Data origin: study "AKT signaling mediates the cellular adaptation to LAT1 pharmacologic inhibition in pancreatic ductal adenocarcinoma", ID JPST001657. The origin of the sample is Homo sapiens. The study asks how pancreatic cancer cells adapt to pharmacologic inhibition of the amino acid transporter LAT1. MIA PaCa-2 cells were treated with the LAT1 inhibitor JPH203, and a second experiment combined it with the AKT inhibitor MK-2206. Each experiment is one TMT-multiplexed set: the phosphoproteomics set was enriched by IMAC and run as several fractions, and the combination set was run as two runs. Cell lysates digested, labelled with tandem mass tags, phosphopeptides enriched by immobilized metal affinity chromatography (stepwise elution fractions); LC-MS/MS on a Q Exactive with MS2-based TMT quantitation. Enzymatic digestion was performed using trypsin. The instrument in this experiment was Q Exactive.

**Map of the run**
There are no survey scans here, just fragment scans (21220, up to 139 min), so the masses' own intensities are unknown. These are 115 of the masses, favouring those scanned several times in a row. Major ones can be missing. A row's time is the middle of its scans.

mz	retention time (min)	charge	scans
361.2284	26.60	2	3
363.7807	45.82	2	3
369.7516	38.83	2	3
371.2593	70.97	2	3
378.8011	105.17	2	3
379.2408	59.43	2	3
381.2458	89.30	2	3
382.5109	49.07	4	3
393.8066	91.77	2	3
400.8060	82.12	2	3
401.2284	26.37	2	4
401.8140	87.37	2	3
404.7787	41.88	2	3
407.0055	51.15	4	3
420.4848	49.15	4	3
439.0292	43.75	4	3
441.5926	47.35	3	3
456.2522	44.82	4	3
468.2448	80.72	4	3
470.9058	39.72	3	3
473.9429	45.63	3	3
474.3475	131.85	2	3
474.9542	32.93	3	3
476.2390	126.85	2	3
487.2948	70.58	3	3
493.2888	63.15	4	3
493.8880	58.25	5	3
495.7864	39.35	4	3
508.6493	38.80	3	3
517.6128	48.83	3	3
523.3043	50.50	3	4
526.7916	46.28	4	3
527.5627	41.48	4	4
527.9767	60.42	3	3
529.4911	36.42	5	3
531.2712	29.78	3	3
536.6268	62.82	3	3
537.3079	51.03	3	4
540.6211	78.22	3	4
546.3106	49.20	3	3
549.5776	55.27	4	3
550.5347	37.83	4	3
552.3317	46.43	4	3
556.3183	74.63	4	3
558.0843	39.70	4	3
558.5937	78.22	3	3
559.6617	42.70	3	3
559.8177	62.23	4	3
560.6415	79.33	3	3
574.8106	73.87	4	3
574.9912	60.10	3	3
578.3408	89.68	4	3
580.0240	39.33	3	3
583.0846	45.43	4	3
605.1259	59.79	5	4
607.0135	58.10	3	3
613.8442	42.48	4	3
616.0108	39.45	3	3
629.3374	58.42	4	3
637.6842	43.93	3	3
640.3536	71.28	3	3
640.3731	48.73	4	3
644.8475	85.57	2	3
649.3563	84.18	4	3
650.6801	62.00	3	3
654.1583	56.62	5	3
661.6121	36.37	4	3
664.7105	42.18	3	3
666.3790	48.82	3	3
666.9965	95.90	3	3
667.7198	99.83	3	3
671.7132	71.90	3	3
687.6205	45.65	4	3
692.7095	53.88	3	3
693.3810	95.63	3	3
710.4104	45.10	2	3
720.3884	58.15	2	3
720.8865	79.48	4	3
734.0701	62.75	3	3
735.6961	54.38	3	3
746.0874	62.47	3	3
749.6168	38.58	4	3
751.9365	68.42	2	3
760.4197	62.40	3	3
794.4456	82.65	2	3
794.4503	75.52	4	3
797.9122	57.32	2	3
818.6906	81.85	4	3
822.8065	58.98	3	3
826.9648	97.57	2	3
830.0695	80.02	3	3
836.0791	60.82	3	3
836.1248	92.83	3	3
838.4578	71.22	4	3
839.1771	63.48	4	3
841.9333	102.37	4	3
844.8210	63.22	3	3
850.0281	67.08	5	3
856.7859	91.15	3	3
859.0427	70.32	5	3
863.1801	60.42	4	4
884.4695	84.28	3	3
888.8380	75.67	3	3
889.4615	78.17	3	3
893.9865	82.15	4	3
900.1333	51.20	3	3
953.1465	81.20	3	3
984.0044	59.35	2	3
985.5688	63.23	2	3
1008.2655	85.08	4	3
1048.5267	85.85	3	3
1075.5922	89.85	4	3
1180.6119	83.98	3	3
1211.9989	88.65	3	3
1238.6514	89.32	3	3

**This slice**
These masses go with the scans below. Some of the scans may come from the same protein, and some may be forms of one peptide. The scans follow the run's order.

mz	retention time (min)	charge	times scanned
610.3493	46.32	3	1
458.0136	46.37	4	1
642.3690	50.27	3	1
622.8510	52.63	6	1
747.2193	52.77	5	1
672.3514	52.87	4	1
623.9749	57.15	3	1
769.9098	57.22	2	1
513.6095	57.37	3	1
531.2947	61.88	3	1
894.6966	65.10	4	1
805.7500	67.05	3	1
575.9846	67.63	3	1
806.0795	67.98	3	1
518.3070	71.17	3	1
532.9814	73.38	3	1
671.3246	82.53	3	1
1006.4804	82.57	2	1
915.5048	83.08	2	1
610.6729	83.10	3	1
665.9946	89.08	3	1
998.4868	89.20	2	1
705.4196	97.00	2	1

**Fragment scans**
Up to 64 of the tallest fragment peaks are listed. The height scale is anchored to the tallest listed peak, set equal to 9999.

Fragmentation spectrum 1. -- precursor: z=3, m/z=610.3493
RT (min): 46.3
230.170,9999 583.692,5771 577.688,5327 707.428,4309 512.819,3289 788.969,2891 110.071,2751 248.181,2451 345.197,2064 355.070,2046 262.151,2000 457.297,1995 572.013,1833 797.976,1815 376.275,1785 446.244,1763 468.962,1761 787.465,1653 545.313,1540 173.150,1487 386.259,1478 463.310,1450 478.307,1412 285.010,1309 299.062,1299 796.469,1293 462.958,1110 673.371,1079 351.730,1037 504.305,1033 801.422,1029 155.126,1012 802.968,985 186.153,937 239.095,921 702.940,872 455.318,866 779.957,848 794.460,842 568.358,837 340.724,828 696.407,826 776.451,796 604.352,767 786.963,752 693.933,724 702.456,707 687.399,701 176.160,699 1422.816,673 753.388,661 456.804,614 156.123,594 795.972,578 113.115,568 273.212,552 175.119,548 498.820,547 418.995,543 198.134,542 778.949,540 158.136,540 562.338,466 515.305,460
Fragment assignments: 376.275 is y1, 463.310 is y2, 707.428 is y4, 345.197 is b1, 702.456 is b2, 351.730 is b2 2+, 478.307 is b4 2+, 776.451 is y5-H3PO4, 515.305 is y7-H3PO4 2+, 693.933 is y8-H3PO4 2+, 512.819 is b5-H3PO4 2+, 577.688 is prec-H3PO4 3+, 230.170 is intact tag
First choice: (tmt)-DK(tmt)PRS(ph)PFSK(tmt) - 0.99
From: Rab11 family-interacting protein 5 (RAB11FIP5, Q9BXF6)

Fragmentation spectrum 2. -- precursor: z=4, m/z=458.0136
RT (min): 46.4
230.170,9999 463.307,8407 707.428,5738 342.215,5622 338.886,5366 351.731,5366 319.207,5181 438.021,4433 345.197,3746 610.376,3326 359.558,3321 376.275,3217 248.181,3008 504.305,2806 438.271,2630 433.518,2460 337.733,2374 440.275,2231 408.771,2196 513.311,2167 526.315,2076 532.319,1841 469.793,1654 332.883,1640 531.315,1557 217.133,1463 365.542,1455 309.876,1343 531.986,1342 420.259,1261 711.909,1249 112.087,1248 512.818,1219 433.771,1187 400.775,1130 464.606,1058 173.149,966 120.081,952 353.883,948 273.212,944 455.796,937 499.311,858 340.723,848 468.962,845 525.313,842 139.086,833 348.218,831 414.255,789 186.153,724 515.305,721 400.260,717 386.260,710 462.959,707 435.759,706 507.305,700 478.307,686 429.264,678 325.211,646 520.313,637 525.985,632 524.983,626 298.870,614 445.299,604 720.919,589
The same neutral mass as scan 1, at another charge and at about the same time. The peaks in common include that scan's b1, b2 2+, b4 2+, y1, y2 and y4.
Fragment assignments: 376.275 is y1, 463.307 is y2, 610.376 is y3, 707.428 is y4, 345.197 is b1, 351.731 is b2 2+, 400.260 is b3 2+, 478.307 is b4 2+, 319.207 is b4 3+, 445.299 is y2-H2O, 515.305 is y7-H3PO4 2+, 469.793 is b4-NH3 2+, 512.818 is b5-H3PO4 2+, 433.518 is prec-H3PO4 4+, 112.087 is imm. R-NH3, 120.081 is imm. F, 230.170 is intact tag, 433.771 is prec-H3PO4 4+ iso1
First choice: (tmt)-DK(tmt)PRS(ph)PFSK(tmt) - 0.99
From: Rab11 family-interacting protein 5 (RAB11FIP5, Q9BXF6)

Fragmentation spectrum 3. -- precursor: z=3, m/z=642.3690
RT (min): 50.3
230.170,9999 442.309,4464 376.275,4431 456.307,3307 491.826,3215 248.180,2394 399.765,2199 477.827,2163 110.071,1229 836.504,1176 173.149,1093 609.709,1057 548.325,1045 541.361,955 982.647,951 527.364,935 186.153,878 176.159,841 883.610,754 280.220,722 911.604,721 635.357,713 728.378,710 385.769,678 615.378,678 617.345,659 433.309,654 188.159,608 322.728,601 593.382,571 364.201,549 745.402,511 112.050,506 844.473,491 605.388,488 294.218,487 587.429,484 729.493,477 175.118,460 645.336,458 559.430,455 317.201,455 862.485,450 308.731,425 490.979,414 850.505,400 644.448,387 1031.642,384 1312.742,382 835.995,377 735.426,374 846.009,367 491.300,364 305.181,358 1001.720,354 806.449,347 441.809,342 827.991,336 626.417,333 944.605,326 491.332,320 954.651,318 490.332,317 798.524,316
Fragment assignments: 376.275 is y1, 491.300 is y2, 548.325 is y3, 587.429 is b1, 294.218 is b1 2+, 644.448 is b2, 322.728 is b2 2+, 798.524 is b4, 399.765 is b4 2+, 911.604 is b5, 456.307 is b5 2+, 982.647 is b6, 491.826 is b6 2+, 541.361 is b7 2+, 605.388 is b8 2+, 617.345 is y4-H3PO4, 745.402 is y5-H3PO4, 844.473 is y6-H3PO4, 559.430 is a1, 883.610 is a5, 954.651 is a6, 230.170 is intact tag
First choice: (tmt)-K(tmt)GPGLAVQS(ph)GDK(tmt) as its M+1 isotope - 0.99
From: RNA-binding protein 14 (RBM14, Q96PK6)

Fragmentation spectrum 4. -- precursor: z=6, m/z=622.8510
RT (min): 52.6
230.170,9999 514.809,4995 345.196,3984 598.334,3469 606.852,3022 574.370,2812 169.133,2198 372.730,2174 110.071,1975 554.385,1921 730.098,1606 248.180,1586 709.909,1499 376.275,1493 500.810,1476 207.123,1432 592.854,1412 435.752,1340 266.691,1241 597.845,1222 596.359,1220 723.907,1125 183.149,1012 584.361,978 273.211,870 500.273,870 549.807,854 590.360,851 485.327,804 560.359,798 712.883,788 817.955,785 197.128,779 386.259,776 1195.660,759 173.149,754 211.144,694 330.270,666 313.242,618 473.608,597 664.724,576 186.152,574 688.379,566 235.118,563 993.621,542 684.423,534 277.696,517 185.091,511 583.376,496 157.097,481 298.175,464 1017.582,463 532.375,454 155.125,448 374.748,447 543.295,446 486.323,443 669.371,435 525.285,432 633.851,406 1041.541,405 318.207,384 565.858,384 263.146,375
Fragment assignments: 376.275 is y1, 532.375 is y2, 266.691 is y2 2+, 372.730 is y4 2+, 345.196 is b1, 543.295 is b3, 514.809 is b5 2+, 606.852 is b7 2+, 723.907 is b9 2+, 435.752 is y6-H3PO4 2+, 500.273 is y7-H3PO4 2+, 549.807 is y8-H3PO4 2+, 633.851 is y10-H3PO4 2+, 669.371 is y11-H3PO4 2+, 712.883 is y12-H3PO4 2+, 817.955 is y14-H3PO4 2+, 525.285 is b3-H2O, 1195.660 is b7-NH3, 597.845 is b7-H2O 2+, 598.334 is b7-NH3 2+, 157.097 is PS-CO internal, 169.133 is PV-CO internal, 183.149 is PL-CO internal, 185.091 is PS internal, 197.128 is PV internal, 207.123 is PH-CO internal, 211.144 is PL internal, 235.118 is PH internal, 298.175 is PLS internal, 486.323 is QK(tmt) internal, 554.385 is PVK(tmt) internal, 583.376 is QK(tmt)P internal, 684.423 is PTQK(tmt) internal, 110.071 is imm. H, 230.170 is intact tag
First choice: (tmt)-DPTQK(tmt)PSPHPVK(tmt)PLSAAPVEGS(ph)PDRK(tmt) - 0.99
From: Rab11 family-interacting protein 5 (RAB11FIP5, Q9BXF6)

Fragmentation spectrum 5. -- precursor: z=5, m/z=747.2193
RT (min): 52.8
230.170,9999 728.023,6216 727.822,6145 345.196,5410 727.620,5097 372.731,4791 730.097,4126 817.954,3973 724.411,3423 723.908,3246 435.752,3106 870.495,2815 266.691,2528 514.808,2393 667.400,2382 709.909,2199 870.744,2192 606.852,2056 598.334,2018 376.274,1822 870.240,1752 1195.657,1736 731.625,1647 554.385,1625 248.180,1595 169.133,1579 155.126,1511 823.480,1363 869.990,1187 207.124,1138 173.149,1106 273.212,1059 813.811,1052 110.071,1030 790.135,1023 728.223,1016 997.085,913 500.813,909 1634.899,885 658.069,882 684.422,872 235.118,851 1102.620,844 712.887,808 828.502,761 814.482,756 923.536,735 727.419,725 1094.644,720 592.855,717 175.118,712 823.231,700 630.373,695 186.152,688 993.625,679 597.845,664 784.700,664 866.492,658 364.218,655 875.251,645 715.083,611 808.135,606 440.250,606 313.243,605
The same neutral mass as scan 4, at another charge and at about the same time. The peaks in common include that scan's b1, b5 2+, b7 2+, b9 2+, y1, y2 2+ and y4 2+.
Fragment assignments: 376.274 is y1, 266.691 is y2 2+, 372.731 is y4 2+, 345.196 is b1, 514.808 is b5 2+, 606.852 is b7 2+, 723.908 is b9 2+, 667.400 is b12 3+, 790.135 is b16 3+, 813.811 is b17 3+, 630.373 is y3-NH3, 364.218 is y4-NH3 2+, 870.495 is y6-H3PO4, 435.752 is y6-H3PO4 2+, 712.887 is y12-H3PO4 2+, 1634.899 is y14-H3PO4, 817.954 is y14-H3PO4 2+, 1094.644 is y17-H3PO4 2+, 597.845 is b7-H2O 2+, 598.334 is b7-NH3 2+, 727.620 is prec-H3PO4 5+, 207.124 is PH-CO internal, 235.118 is PH internal, 440.250 is PLSAA internal, 554.385 is PVK(tmt) internal, 684.422 is PTQK(tmt) internal, 110.071 is imm. H, 230.170 is intact tag, 724.411 is b9 2+ iso1, 727.822 is prec-H3PO4 5+ iso1, 728.023 is prec-H3PO4 5+ iso2, 728.223 is prec-H3PO4 5+ iso3
First choice: (tmt)-DPTQK(tmt)PSPHPVK(tmt)PLSAAPVEGS(ph)PDRK(tmt) - 0.90
From: Rab11 family-interacting protein 5 (RAB11FIP5, Q9BXF6)

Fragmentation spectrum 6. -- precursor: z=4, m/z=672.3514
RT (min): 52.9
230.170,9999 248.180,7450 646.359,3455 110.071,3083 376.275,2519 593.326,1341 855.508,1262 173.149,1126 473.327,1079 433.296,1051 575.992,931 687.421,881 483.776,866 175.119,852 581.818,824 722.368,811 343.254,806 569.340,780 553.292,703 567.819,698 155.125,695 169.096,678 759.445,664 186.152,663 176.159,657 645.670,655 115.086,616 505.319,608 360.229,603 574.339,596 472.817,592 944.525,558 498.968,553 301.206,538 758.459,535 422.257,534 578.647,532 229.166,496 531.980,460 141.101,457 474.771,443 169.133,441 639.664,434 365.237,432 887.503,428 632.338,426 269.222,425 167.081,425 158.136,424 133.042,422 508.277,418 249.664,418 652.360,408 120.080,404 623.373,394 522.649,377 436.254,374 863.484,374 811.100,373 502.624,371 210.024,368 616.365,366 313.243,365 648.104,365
Fragment assignments: 376.275 is y1, 433.296 is y2, 593.326 is y3, 722.368 is y4, 360.229 is b4-H3PO4 2+, 110.071 is imm. H, 133.042 is imm. C(cam), 230.170 is intact tag
First choice: (tmt)-RIHT(ph)GEK(tmt)PYAC(cam)LEC(cam)GK(tmt) - 0.65; or (tmt)-RIHTGEK(tmt)PY(ph)AC(cam)LEC(cam)GK(tmt) - 0.10; or anything else - 0.25
The fragments leave the site open.
From: Zinc finger protein 787 (ZNF787, Q6DD87), if the peptide is right

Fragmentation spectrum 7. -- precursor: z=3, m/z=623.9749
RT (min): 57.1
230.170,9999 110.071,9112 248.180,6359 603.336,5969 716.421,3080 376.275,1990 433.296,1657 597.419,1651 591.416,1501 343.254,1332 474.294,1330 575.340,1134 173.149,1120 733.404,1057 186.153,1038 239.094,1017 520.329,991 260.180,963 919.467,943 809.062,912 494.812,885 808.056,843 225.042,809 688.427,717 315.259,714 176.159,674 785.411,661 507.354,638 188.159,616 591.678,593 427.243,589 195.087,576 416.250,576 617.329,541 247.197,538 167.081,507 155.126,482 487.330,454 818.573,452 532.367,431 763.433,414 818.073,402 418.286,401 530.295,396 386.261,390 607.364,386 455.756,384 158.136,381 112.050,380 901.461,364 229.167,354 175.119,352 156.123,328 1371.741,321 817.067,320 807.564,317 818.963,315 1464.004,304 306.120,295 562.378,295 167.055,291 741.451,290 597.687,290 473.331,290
Fragment assignments: 376.275 is y1, 433.296 is y2, 520.329 is y3, 607.364 is y4, 343.254 is b1, 474.294 is b2, 603.336 is b3, 716.421 is b4, 427.243 is b5 2+, 455.756 is b6 2+, 733.404 is y6-H3PO4, 919.467 is y8-H3PO4, 315.259 is a1, 575.340 is a3, 688.427 is a4, 195.087 is HG internal, 110.071 is imm. H, 230.170 is intact tag
First choice: (tmt)-LMELHGEGS(ph)SSGK(tmt) - 0.90; or (tmt)-LMELHGEGSS(ph)SGK(tmt) - 0.05
The fragments leave the site open.
From: Small ribosomal subunit protein eS1 (RPS3A, P61247)

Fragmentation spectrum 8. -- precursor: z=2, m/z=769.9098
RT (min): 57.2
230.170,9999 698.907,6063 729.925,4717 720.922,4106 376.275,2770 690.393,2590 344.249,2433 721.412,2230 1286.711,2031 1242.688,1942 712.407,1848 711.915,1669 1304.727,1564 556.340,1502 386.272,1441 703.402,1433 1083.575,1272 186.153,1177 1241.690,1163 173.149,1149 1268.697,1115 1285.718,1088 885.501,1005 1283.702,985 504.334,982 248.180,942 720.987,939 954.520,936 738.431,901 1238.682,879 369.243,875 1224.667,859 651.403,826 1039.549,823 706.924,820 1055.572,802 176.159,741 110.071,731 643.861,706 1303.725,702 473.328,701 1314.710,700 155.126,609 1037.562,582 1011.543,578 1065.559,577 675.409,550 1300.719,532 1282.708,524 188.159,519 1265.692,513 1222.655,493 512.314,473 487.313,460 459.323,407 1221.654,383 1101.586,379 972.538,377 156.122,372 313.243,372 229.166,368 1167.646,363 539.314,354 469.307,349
Fragment assignments: 376.275 is y1, 504.334 is y2, 651.403 is y3, 738.431 is y4, 885.501 is y5, 972.538 is y6, 386.272 is b1, 487.313 is y2-NH3, 721.412 is y4-NH3, 954.520 is y6-H2O, 1055.572 is y7-H3PO4, 469.307 is b2-H3PO4, 556.340 is b3-H3PO4, 703.402 is b4-H3PO4, 1065.559 is b7-H3PO4, 720.922 is prec-H3PO4 2+, 230.170 is intact tag
First choice: (tmt)-RT(ph)SFSFQK(tmt) - 0.55; or (tmt)-RTS(ph)FSFQK(tmt) - 0.40
The fragments leave the site open.
From: Target of rapamycin complex 2 subunit MAPKAP1 (MAPKAP1, Q9BPZ7)

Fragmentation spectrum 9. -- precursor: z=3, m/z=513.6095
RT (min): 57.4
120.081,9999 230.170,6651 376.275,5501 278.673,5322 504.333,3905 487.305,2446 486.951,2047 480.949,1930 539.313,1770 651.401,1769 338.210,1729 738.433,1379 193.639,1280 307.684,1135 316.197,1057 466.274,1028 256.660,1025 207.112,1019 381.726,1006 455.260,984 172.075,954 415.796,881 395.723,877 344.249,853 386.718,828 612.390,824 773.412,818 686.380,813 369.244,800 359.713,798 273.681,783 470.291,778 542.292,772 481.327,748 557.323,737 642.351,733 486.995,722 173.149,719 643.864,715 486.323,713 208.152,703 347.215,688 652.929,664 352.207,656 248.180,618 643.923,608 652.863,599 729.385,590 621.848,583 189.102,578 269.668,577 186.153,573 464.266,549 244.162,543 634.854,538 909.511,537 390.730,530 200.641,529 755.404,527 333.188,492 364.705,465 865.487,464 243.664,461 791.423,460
Fragment assignments: 376.275 is y1, 504.333 is y2, 651.401 is y3, 738.433 is y4, 193.639 is b1 2+, 244.162 is b2 2+, 486.323 is y2-H2O, 487.305 is y2-NH3, 470.291 is b2-NH3, 278.673 is b3-H3PO4 2+, 352.207 is b4-H3PO4 2+, 395.723 is b5-H3PO4 2+, 480.949 is prec-H3PO4 3+, 120.081 is imm. F, 230.170 is intact tag
First choice: (tmt)-RTS(ph)FSFQK(tmt) - 0.98
From: Target of rapamycin complex 2 subunit MAPKAP1 (MAPKAP1, Q9BPZ7)

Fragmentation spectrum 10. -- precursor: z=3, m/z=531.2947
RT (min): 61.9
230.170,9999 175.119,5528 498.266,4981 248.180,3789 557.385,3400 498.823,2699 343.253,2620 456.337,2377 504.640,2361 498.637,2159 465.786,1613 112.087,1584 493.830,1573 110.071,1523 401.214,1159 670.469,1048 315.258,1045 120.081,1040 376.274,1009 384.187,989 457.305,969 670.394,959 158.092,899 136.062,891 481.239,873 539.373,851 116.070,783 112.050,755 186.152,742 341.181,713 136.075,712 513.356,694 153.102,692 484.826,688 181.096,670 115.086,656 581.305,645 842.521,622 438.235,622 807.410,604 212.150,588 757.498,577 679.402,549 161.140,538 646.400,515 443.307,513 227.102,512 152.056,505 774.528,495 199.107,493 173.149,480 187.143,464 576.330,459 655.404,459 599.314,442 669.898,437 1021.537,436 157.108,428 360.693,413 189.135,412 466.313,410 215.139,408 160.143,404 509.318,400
Fragment assignments: 175.119 is y1, 401.214 is y3, 498.266 is y4, 343.253 is b1, 456.337 is b2, 557.385 is b3, 670.469 is b4, 757.498 is b5, 457.305 is b6 2+, 157.108 is y1-H2O, 158.092 is y1-NH3, 384.187 is y3-NH3, 481.239 is y4-NH3, 581.305 is y5-H3PO4, 576.330 is y10-H3PO4 2+, 539.373 is b3-H2O, 498.823 is b7-H3PO4 2+, 315.258 is a1, 498.637 is prec-H3PO4 3+, 187.143 is LT-CO internal, 199.107 is PE-CO internal, 215.139 is LT internal, 227.102 is PE internal, 112.087 is imm. R-NH3, 230.170 is intact tag
First choice: (tmt)-LLTLSRT(ph)PPER - 0.95
From: Peroxisome proliferator-activated receptor gamma coactivator-related protein 1 (PPRC1, Q5VV67)

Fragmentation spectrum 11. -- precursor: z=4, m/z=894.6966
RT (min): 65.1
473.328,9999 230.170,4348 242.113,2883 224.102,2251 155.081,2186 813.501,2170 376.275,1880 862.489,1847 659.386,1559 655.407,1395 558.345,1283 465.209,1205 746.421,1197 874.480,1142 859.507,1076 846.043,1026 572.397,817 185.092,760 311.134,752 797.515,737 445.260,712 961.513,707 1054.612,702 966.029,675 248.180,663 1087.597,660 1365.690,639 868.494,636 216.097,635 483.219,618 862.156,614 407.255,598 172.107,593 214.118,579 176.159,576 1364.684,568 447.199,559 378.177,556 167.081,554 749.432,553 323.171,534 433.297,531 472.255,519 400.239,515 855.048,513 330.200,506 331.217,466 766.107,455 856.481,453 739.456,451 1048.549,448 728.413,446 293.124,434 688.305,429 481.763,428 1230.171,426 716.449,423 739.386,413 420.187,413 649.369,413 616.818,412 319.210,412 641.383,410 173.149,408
Fragment assignments: 376.275 is y1, 473.328 is y2, 572.397 is y3, 716.449 is y5, 813.501 is y6, 407.255 is y6 2+, 1054.612 is y9, 331.217 is b1, 445.260 is b2, 558.345 is b3, 659.386 is b4, 746.421 is b5, 874.480 is b6, 961.513 is b7, 1048.549 is b8, 1364.684 is b11, 641.383 is b4-H2O, 728.413 is b5-H2O, 155.081 is PG internal, 167.081 is SP-H2O internal, 185.092 is SP internal, 216.097 is SQ internal, 224.102 is PGS-H2O internal, 242.113 is PGS internal, 483.219 is PGSPGS internal, 230.170 is intact tag, 1365.690 is b11 iso1
First choice: (tmt)-TNLTSQSSTTNLPGS(ph)PGSPGSPGSPGSPGSVPK(tmt) - 0.25; or (tmt)-TNLTSQSSTTNLPGSPGS(ph)PGSPGSPGSPGSVPK(tmt) - 0.20; or (tmt)-TNLTSQSSTTNLPGSPGSPGS(ph)PGSPGSPGSVPK(tmt) - 0.20; or (tmt)-TNLTSQSSTTNLPGSPGSPGSPGS(ph)PGSPGSVPK(tmt) - 0.15; or anything else - 0.20
The fragments leave the site open.
From: Serine/threonine-protein phosphatase 4 regulatory subunit 3A (PPP4R3A, Q6IN85)

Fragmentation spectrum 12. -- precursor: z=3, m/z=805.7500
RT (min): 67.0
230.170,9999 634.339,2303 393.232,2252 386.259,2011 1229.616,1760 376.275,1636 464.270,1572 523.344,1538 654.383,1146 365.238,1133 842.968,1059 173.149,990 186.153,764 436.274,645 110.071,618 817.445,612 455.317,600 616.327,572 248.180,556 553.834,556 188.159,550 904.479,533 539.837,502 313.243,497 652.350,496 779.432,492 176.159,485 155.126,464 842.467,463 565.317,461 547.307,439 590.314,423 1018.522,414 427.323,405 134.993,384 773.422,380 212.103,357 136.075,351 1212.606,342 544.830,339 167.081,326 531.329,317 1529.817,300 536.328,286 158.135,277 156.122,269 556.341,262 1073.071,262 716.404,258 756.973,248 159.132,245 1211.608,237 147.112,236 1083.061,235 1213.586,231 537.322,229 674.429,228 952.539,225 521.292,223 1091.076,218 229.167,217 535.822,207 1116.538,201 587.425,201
Fragment assignments: 376.275 is y1, 523.344 is y2, 654.383 is y3, 817.445 is y4, 904.479 is y5, 1018.522 is y6, 1229.616 is y8, 842.467 is y10 2+, 393.232 is b1, 464.270 is b2, 565.317 is b3, 1211.608 is y8-H2O, 547.307 is b3-H2O, 634.339 is b4-H3PO4, 544.830 is b6-H3PO4 2+, 365.238 is a1, 436.274 is a2, 537.322 is a3, 136.075 is imm. Y, 230.170 is intact tag, 1212.606 is y8-H2O iso1
First choice: (tmt)-YATS(ph)PK(tmt)PNNSYMFK(tmt) - 0.98
From: Protein FAM117B (FAM117B, Q6P1L5)

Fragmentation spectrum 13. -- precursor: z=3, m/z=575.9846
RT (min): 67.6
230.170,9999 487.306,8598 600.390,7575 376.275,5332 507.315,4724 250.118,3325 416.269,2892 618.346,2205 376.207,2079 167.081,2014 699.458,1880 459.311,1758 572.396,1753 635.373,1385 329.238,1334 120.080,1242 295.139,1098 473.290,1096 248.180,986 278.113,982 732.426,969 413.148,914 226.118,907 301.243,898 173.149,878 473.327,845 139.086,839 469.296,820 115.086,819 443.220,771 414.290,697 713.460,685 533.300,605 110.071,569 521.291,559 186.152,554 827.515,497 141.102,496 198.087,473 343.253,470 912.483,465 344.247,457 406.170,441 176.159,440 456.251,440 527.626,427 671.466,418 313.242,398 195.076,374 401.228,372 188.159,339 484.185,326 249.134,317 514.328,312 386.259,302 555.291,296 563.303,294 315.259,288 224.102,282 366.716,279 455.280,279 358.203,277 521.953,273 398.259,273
Fragment assignments: 376.275 is y1, 507.315 is y2, 635.373 is y3, 732.426 is y4, 366.716 is y4 2+, 329.238 is b1, 416.269 is b2, 487.306 is b3, 600.390 is b4, 699.458 is b5, 827.515 is b6, 618.346 is y3-NH3, 358.203 is y4-NH3 2+, 401.228 is y5-H3PO4 2+, 398.259 is b2-H2O, 469.296 is b3-H2O, 301.243 is a1, 459.311 is a3, 572.396 is a4, 671.466 is a5, 226.118 is PQ internal, 230.170 is intact tag
First choice: (tmt)-VSALVQS(ph)PQMK(tmt) - 0.99
From: Peroxisome proliferator-activated receptor gamma coactivator-related protein 1 (PPRC1, Q5VV67)

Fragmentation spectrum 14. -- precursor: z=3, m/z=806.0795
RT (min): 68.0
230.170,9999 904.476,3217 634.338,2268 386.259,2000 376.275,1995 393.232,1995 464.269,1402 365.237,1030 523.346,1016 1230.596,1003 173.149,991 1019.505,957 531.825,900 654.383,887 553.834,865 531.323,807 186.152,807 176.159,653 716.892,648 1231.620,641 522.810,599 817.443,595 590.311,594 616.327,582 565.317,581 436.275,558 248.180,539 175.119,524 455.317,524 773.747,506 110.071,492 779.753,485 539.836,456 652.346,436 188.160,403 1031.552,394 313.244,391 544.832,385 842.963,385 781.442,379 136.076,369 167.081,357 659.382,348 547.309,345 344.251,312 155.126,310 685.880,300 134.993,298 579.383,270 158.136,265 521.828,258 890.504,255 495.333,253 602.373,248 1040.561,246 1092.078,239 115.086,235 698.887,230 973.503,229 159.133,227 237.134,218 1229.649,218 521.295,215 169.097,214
Compared with scan 12, this peptide measures about 0.99 Da heavier. Recurring here: that scan's b1, b2, b3, y1, y2, y3 and y4.
Fragment assignments: 376.275 is y1, 523.346 is y2, 654.383 is y3, 817.443 is y4, 393.232 is b1, 464.269 is b2, 565.317 is b3, 652.346 is b4, 553.834 is b6 2+, 659.382 is b8 2+, 716.892 is b9 2+, 547.309 is b3-H2O, 634.338 is b4-H2O, 544.832 is b6-H2O 2+, 365.237 is a1, 436.275 is a2, 781.442 is PK(tmt)PNN(deam) internal, 136.076 is imm. Y, 230.170 is intact tag
First choice: (tmt)-YATSPK(tmt)PNN(deam)S(ph)YMFK(tmt) - 0.75; or (tmt)-YATSPK(tmt)PNNS(ph)YMFK(tmt) as its M+1 isotope - 0.10; or (tmt)-YATSPK(tmt)PN(deam)NS(ph)YMFK(tmt) - 0.05
Either deamidation, or the instrument picked a heavier isotope.
From: Protein FAM117B (FAM117B, Q6P1L5)

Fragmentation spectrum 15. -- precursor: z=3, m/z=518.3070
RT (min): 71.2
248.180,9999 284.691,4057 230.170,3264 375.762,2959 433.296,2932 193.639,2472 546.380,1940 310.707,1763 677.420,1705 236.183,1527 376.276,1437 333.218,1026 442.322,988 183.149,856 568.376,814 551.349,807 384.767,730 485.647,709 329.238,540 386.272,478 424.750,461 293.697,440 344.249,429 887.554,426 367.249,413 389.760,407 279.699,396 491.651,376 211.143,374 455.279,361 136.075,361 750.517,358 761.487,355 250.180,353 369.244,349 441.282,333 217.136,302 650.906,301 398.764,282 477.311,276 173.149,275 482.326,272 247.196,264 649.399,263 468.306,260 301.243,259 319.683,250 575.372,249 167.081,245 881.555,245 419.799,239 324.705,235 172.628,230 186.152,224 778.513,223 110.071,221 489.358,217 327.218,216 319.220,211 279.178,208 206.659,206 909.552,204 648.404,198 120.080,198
Fragment assignments: 376.276 is y1, 433.296 is y2, 546.380 is y3, 677.420 is y4, 887.554 is y6, 386.272 is b1, 193.639 is b1 2+, 250.180 is b2 2+, 482.326 is b2-NH3, 568.376 is b3-H3PO4, 284.691 is b3-H3PO4 2+, 333.218 is b4-H3PO4 2+, 778.513 is b5-H3PO4, 389.760 is b5-H3PO4 2+, 909.552 is b6-H3PO4, 455.279 is b6-H3PO4 2+, 485.647 is prec-H3PO4 3+, 230.170 is intact tag
First choice: (tmt)-RLS(ph)PIMLGK(tmt) - 0.99
From: Desumoylating isopeptidase 1 (DESI1, Q6ICB0)

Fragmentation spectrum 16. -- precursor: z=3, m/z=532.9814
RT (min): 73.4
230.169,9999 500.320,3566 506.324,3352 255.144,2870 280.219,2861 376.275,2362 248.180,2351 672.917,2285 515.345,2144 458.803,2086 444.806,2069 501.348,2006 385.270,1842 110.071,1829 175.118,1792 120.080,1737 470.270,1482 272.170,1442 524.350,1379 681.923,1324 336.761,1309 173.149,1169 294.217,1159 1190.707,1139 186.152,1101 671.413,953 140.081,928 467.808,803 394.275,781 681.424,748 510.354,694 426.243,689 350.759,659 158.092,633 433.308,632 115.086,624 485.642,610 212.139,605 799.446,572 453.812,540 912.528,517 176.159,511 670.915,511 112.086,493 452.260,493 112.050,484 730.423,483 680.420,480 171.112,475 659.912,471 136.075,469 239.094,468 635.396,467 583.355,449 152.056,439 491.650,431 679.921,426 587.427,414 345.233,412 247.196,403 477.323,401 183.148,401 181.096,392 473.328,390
Fragment assignments: 175.118 is y1, 272.170 is y2, 470.270 is y4, 583.355 is y5, 730.423 is y6, 587.427 is b1, 294.217 is b1 2+, 350.759 is b2 2+, 158.092 is y1-NH3, 255.144 is y2-NH3, 452.260 is y4-H2O, 799.446 is y7-H3PO4, 912.528 is y8-H3PO4, 385.270 is b3-H3PO4 2+, 458.803 is b4-H3PO4 2+, 515.345 is b5-H3PO4 2+, 500.320 is prec-H3PO4 3+, 112.086 is imm. R-NH3, 120.080 is imm. F, 230.169 is intact tag
First choice: (tmt)-K(tmt)LS(ph)FLPTPR - 0.95
From: Peroxisome proliferator-activated receptor gamma coactivator-related protein 1 (PPRC1, Q5VV67)

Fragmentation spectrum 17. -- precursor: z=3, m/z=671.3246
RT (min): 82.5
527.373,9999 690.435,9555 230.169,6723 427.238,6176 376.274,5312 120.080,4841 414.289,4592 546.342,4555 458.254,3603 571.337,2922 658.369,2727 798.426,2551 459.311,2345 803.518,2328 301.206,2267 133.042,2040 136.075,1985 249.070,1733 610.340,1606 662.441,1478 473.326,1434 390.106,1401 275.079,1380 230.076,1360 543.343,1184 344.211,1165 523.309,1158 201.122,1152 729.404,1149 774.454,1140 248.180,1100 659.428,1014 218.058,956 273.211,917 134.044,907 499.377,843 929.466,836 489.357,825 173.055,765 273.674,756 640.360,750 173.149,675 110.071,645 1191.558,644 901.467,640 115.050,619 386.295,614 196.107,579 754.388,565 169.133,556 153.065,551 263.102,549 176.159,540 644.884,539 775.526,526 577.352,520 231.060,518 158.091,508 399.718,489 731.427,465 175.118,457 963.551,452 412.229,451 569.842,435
Fragment assignments: 376.274 is y1, 523.309 is y2, 610.340 is y3, 344.211 is b1, 458.254 is b2, 571.337 is b3, 658.369 is b4, 729.404 is b5, 459.311 is y2-CH4SO, 546.342 is y3-CH4SO, 659.428 is y4-CH4SO, 774.454 is y5-CH4SO, 640.360 is b4-H2O, 798.426 is b6-H3PO4, 929.466 is b7-H3PO4, 1191.558 is b9-H3PO4, 543.343 is a3, 120.080 is imm. F, 230.169 is intact tag
First choice: (tmt)-NNLSAS(ph)MFDLSM(ox)K(tmt) - 0.99
From: Rab11 family-interacting protein 5 (RAB11FIP5, Q9BXF6)

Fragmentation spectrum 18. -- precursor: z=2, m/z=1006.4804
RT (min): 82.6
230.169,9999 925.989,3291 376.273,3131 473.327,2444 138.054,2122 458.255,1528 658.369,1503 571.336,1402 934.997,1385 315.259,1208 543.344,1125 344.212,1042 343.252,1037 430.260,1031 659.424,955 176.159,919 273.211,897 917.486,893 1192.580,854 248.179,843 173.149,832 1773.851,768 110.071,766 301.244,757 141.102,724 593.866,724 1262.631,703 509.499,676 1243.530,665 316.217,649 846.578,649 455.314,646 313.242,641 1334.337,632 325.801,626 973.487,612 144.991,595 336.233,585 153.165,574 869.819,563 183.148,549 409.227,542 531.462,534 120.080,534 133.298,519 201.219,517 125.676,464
Fragment assignments: 376.273 is y1, 344.212 is b1, 458.255 is b2, 571.336 is b3, 658.369 is b4, 316.217 is a1, 430.260 is a2, 543.344 is a3, 120.080 is imm. F, 230.169 is intact tag
First choice: (tmt)-NNLSAS(ph)M(ox)FDLSMK(tmt) - 0.35; or (tmt)-NNLSASM(ox)FDLS(ph)MK(tmt) - 0.35; or (tmt)-NNLSAS(ph)MFDLSM(ox)K(tmt) - 0.20
The fragments leave the site open.
From: Rab11 family-interacting protein 5 (RAB11FIP5, Q9BXF6)

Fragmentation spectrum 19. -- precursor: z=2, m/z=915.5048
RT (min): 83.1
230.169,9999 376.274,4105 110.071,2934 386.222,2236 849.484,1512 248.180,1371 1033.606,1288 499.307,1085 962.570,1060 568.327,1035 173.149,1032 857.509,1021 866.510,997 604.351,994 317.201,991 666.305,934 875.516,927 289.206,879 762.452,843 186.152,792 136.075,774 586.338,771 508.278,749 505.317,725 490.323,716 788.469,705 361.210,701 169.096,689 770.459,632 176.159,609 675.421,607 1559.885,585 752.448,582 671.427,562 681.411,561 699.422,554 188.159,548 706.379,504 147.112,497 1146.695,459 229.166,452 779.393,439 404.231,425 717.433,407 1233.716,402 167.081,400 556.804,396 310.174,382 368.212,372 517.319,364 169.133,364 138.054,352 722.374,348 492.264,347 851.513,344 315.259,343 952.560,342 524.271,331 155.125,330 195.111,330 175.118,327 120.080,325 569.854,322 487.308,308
Fragment assignments: 376.274 is y1, 505.317 is y2, 675.421 is y4, 762.452 is y5, 849.484 is y6, 962.570 is y7, 1033.606 is y8, 1146.695 is y9, 1233.716 is y10, 317.201 is b1, 487.308 is y2-H2O, 386.222 is b2-H3PO4, 499.307 is b3-H3PO4, 586.338 is b4-H3PO4, 666.305 is b4-H2O, 699.422 is b5-H3PO4, 779.393 is b5-H2O, 770.459 is b6-H3PO4, 289.206 is a1, 866.510 is prec-H3PO4 2+, 230.169 is intact tag
First choice: (tmt)-SS(ph)LSIALSSGLEK(tmt) - 0.75; or (tmt)-SSLS(ph)IALSSGLEK(tmt) - 0.20
The fragments leave the site open.
From: Rab11 family-interacting protein 5 (RAB11FIP5, Q9BXF6)

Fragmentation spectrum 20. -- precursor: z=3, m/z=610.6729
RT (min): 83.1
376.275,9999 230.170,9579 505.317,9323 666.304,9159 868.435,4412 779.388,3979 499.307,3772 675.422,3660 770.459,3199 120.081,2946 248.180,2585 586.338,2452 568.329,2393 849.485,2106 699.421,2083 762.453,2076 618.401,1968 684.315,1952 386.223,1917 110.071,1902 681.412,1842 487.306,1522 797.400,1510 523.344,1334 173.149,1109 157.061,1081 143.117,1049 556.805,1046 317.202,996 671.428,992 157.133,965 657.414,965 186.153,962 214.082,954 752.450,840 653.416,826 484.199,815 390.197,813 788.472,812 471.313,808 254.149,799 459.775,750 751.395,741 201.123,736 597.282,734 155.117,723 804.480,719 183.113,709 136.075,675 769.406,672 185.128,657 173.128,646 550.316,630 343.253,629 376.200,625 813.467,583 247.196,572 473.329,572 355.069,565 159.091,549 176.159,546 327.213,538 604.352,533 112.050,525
Fragment assignments: 376.275 is y1, 505.317 is y2, 618.401 is y3, 675.422 is y4, 762.453 is y5, 849.485 is y6, 317.202 is b1, 484.199 is b2, 597.282 is b3, 684.315 is b4, 797.400 is b5, 868.435 is b6, 487.306 is y2-H2O, 657.414 is y4-H2O, 386.223 is b2-H3PO4, 499.307 is b3-H3PO4, 586.338 is b4-H3PO4, 666.304 is b4-H2O, 699.421 is b5-H3PO4, 779.388 is b5-H2O, 770.459 is b6-H3PO4, 769.406 is a5, 157.133 is IA-CO internal, 173.128 is LS-CO internal, 183.113 is LS-H2O internal, 185.128 is IA internal, 201.123 is LS internal, 230.170 is intact tag
First choice: (tmt)-SS(ph)LSIALSSGLEK(tmt) - 0.98
From: Rab11 family-interacting protein 5 (RAB11FIP5, Q9BXF6)

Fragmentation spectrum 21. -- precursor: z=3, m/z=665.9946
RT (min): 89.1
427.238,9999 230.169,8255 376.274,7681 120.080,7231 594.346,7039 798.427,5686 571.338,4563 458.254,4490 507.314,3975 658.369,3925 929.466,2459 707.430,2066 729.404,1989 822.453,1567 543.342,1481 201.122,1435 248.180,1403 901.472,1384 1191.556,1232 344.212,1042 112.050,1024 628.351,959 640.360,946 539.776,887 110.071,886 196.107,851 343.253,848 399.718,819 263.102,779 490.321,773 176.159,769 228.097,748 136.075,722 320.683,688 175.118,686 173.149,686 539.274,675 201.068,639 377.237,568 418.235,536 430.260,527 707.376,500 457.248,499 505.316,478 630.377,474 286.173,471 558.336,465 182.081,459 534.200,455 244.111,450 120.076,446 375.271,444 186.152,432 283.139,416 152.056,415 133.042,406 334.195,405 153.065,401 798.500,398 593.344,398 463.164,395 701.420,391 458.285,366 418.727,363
Relative to scan 17, the neutral mass is about 15.99 Da lighter. Recurring here: scan 17's b1, b2, b3, b4, b5 and y1. Shifted by that mass: scan 17's y2 to 507.314, y3 to 594.346.
Fragment assignments: 376.274 is y1, 507.314 is y2, 594.346 is y3, 707.430 is y4, 822.453 is y5, 344.212 is b1, 458.254 is b2, 571.338 is b3, 658.369 is b4, 729.404 is b5, 640.360 is b4-H2O, 798.427 is b6-H3PO4, 929.466 is b7-H3PO4, 1191.556 is b9-H3PO4, 430.260 is a2, 543.342 is a3, 630.377 is a4, 201.122 is LS internal, 263.102 is FD internal, 120.080 is imm. F, 230.169 is intact tag
First choice: (tmt)-NNLSAS(ph)MFDLSMK(tmt) - 0.99
From: Rab11 family-interacting protein 5 (RAB11FIP5, Q9BXF6)

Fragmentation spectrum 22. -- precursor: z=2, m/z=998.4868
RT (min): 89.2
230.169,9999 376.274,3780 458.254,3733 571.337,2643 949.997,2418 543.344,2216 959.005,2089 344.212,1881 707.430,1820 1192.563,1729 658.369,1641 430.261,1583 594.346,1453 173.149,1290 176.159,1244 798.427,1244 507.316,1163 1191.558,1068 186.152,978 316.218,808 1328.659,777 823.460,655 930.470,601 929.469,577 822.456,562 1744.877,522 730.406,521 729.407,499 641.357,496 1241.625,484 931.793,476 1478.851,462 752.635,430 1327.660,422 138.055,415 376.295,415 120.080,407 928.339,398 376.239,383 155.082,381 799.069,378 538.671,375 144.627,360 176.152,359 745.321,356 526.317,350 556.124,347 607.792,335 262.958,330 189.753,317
Same neutral mass as scan 21, in a different charge state and at about the same time. Shared peaks include that scan's b3, b4, b5, y1, y2, y3, y4 and y5.
Fragment assignments: 376.274 is y1, 507.316 is y2, 594.346 is y3, 707.430 is y4, 822.456 is y5, 344.212 is b1, 458.254 is b2, 571.337 is b3, 658.369 is b4, 729.407 is b5, 1327.660 is y10-H3PO4, 798.427 is b6-H3PO4, 929.469 is b7-H3PO4, 1191.558 is b9-H3PO4, 316.218 is a1, 430.261 is a2, 543.344 is a3, 120.080 is imm. F, 230.169 is intact tag, 930.470 is b7-H3PO4 iso1
First choice: (tmt)-NNLSAS(ph)MFDLSMK(tmt) - 0.99
From: Rab11 family-interacting protein 5 (RAB11FIP5, Q9BXF6)

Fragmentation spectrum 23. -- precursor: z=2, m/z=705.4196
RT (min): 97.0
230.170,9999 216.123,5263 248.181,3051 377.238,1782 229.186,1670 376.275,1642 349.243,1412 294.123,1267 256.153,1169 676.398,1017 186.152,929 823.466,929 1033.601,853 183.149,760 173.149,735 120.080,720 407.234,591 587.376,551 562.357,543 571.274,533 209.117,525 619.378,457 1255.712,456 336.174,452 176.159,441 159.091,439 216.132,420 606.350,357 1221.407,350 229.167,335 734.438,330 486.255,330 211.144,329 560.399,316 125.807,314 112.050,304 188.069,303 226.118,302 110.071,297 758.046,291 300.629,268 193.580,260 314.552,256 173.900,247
Fragment assignments: 376.275 is y1, 562.357 is y2, 619.378 is y3, 676.398 is y4, 823.466 is y5, 1033.601 is y7, 377.238 is b1, 587.376 is b3, 734.438 is b4, 349.243 is a1, 120.080 is imm. F, 159.091 is imm. W, 230.170 is intact tag
First choice: (tmt)-FPLFGGWK(tmt) - 0.99
From: Dolichyl-diphosphooligosaccharide--protein glycosyltransferase subunit 1 (RPN1, P04843)

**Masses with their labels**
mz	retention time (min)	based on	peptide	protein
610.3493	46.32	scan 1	(tmt)-DK(tmt)PRS(ph)PFSK(tmt)	RAB11FIP5
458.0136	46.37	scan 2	(tmt)-DK(tmt)PRS(ph)PFSK(tmt)	RAB11FIP5
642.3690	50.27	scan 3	(tmt)-K(tmt)GPGLAVQS(ph)GDK(tmt) as its M+1 isotope	RBM14
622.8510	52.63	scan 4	(tmt)-DPTQK(tmt)PSPHPVK(tmt)PLSAAPVEGS(ph)PDRK(tmt)	RAB11FIP5
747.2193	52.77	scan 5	(tmt)-DPTQK(tmt)PSPHPVK(tmt)PLSAAPVEGS(ph)PDRK(tmt)	RAB11FIP5
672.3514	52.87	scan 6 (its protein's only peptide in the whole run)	(tmt)-RIHT(ph)GEK(tmt)PYAC(cam)LEC(cam)GK(tmt) (uncertain)	ZNF787, if the peptide is right (rests on one peptide)
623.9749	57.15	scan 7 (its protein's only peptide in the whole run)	(tmt)-LMELHGEGS(ph)SSGK(tmt) (site uncertain)	RPS3A (rests on one peptide)
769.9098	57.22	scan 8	(tmt)-RT(ph)SFSFQK(tmt) (site uncertain)	MAPKAP1
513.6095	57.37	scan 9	(tmt)-RTS(ph)FSFQK(tmt)	MAPKAP1
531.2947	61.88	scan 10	(tmt)-LLTLSRT(ph)PPER	PPRC1
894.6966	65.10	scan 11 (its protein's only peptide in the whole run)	(tmt)-TNLTSQSSTTNLPGS(ph)PGSPGSPGSPGSPGSVPK(tmt) (site uncertain)	PPP4R3A (rests on one peptide)
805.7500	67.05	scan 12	(tmt)-YATS(ph)PK(tmt)PNNSYMFK(tmt)	FAM117B
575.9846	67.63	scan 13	(tmt)-VSALVQS(ph)PQMK(tmt)	PPRC1
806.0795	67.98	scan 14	(tmt)-YATSPK(tmt)PNN(deam)S(ph)YMFK(tmt) (uncertain)	FAM117B
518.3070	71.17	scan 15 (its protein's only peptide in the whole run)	(tmt)-RLS(ph)PIMLGK(tmt)	DESI1 (rests on one peptide)
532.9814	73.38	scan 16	(tmt)-K(tmt)LS(ph)FLPTPR	PPRC1
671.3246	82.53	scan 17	(tmt)-NNLSAS(ph)MFDLSM(ox)K(tmt)	RAB11FIP5
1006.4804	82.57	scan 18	(tmt)-NNLSAS(ph)M(ox)FDLSMK(tmt) (site uncertain)	RAB11FIP5
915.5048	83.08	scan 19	(tmt)-SS(ph)LSIALSSGLEK(tmt) (site uncertain)	RAB11FIP5
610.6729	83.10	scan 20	(tmt)-SS(ph)LSIALSSGLEK(tmt)	RAB11FIP5
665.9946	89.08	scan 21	(tmt)-NNLSAS(ph)MFDLSMK(tmt)	RAB11FIP5
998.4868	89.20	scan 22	(tmt)-NNLSAS(ph)MFDLSMK(tmt)	RAB11FIP5
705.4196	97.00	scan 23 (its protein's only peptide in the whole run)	(tmt)-FPLFGGWK(tmt)	RPN1 (rests on one peptide)

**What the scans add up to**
- Scans 1, 2, 4, 5, 17, 18, 19, 20, 21 and 22: 4 peptides of Rab11 family-interacting protein 5 (RAB11FIP5, Q9BXF6). These scans cover residues 171-192, 517-542 and 546-558 of its 653 residues.
- Scans 10, 13 and 16: 3 peptides of Peroxisome proliferator-activated receptor gamma coactivator-related protein 1 (PPRC1, Q5VV67). These scans cover residues 167-177, 1070-1080 and 1142-1150 of its 1664 residues.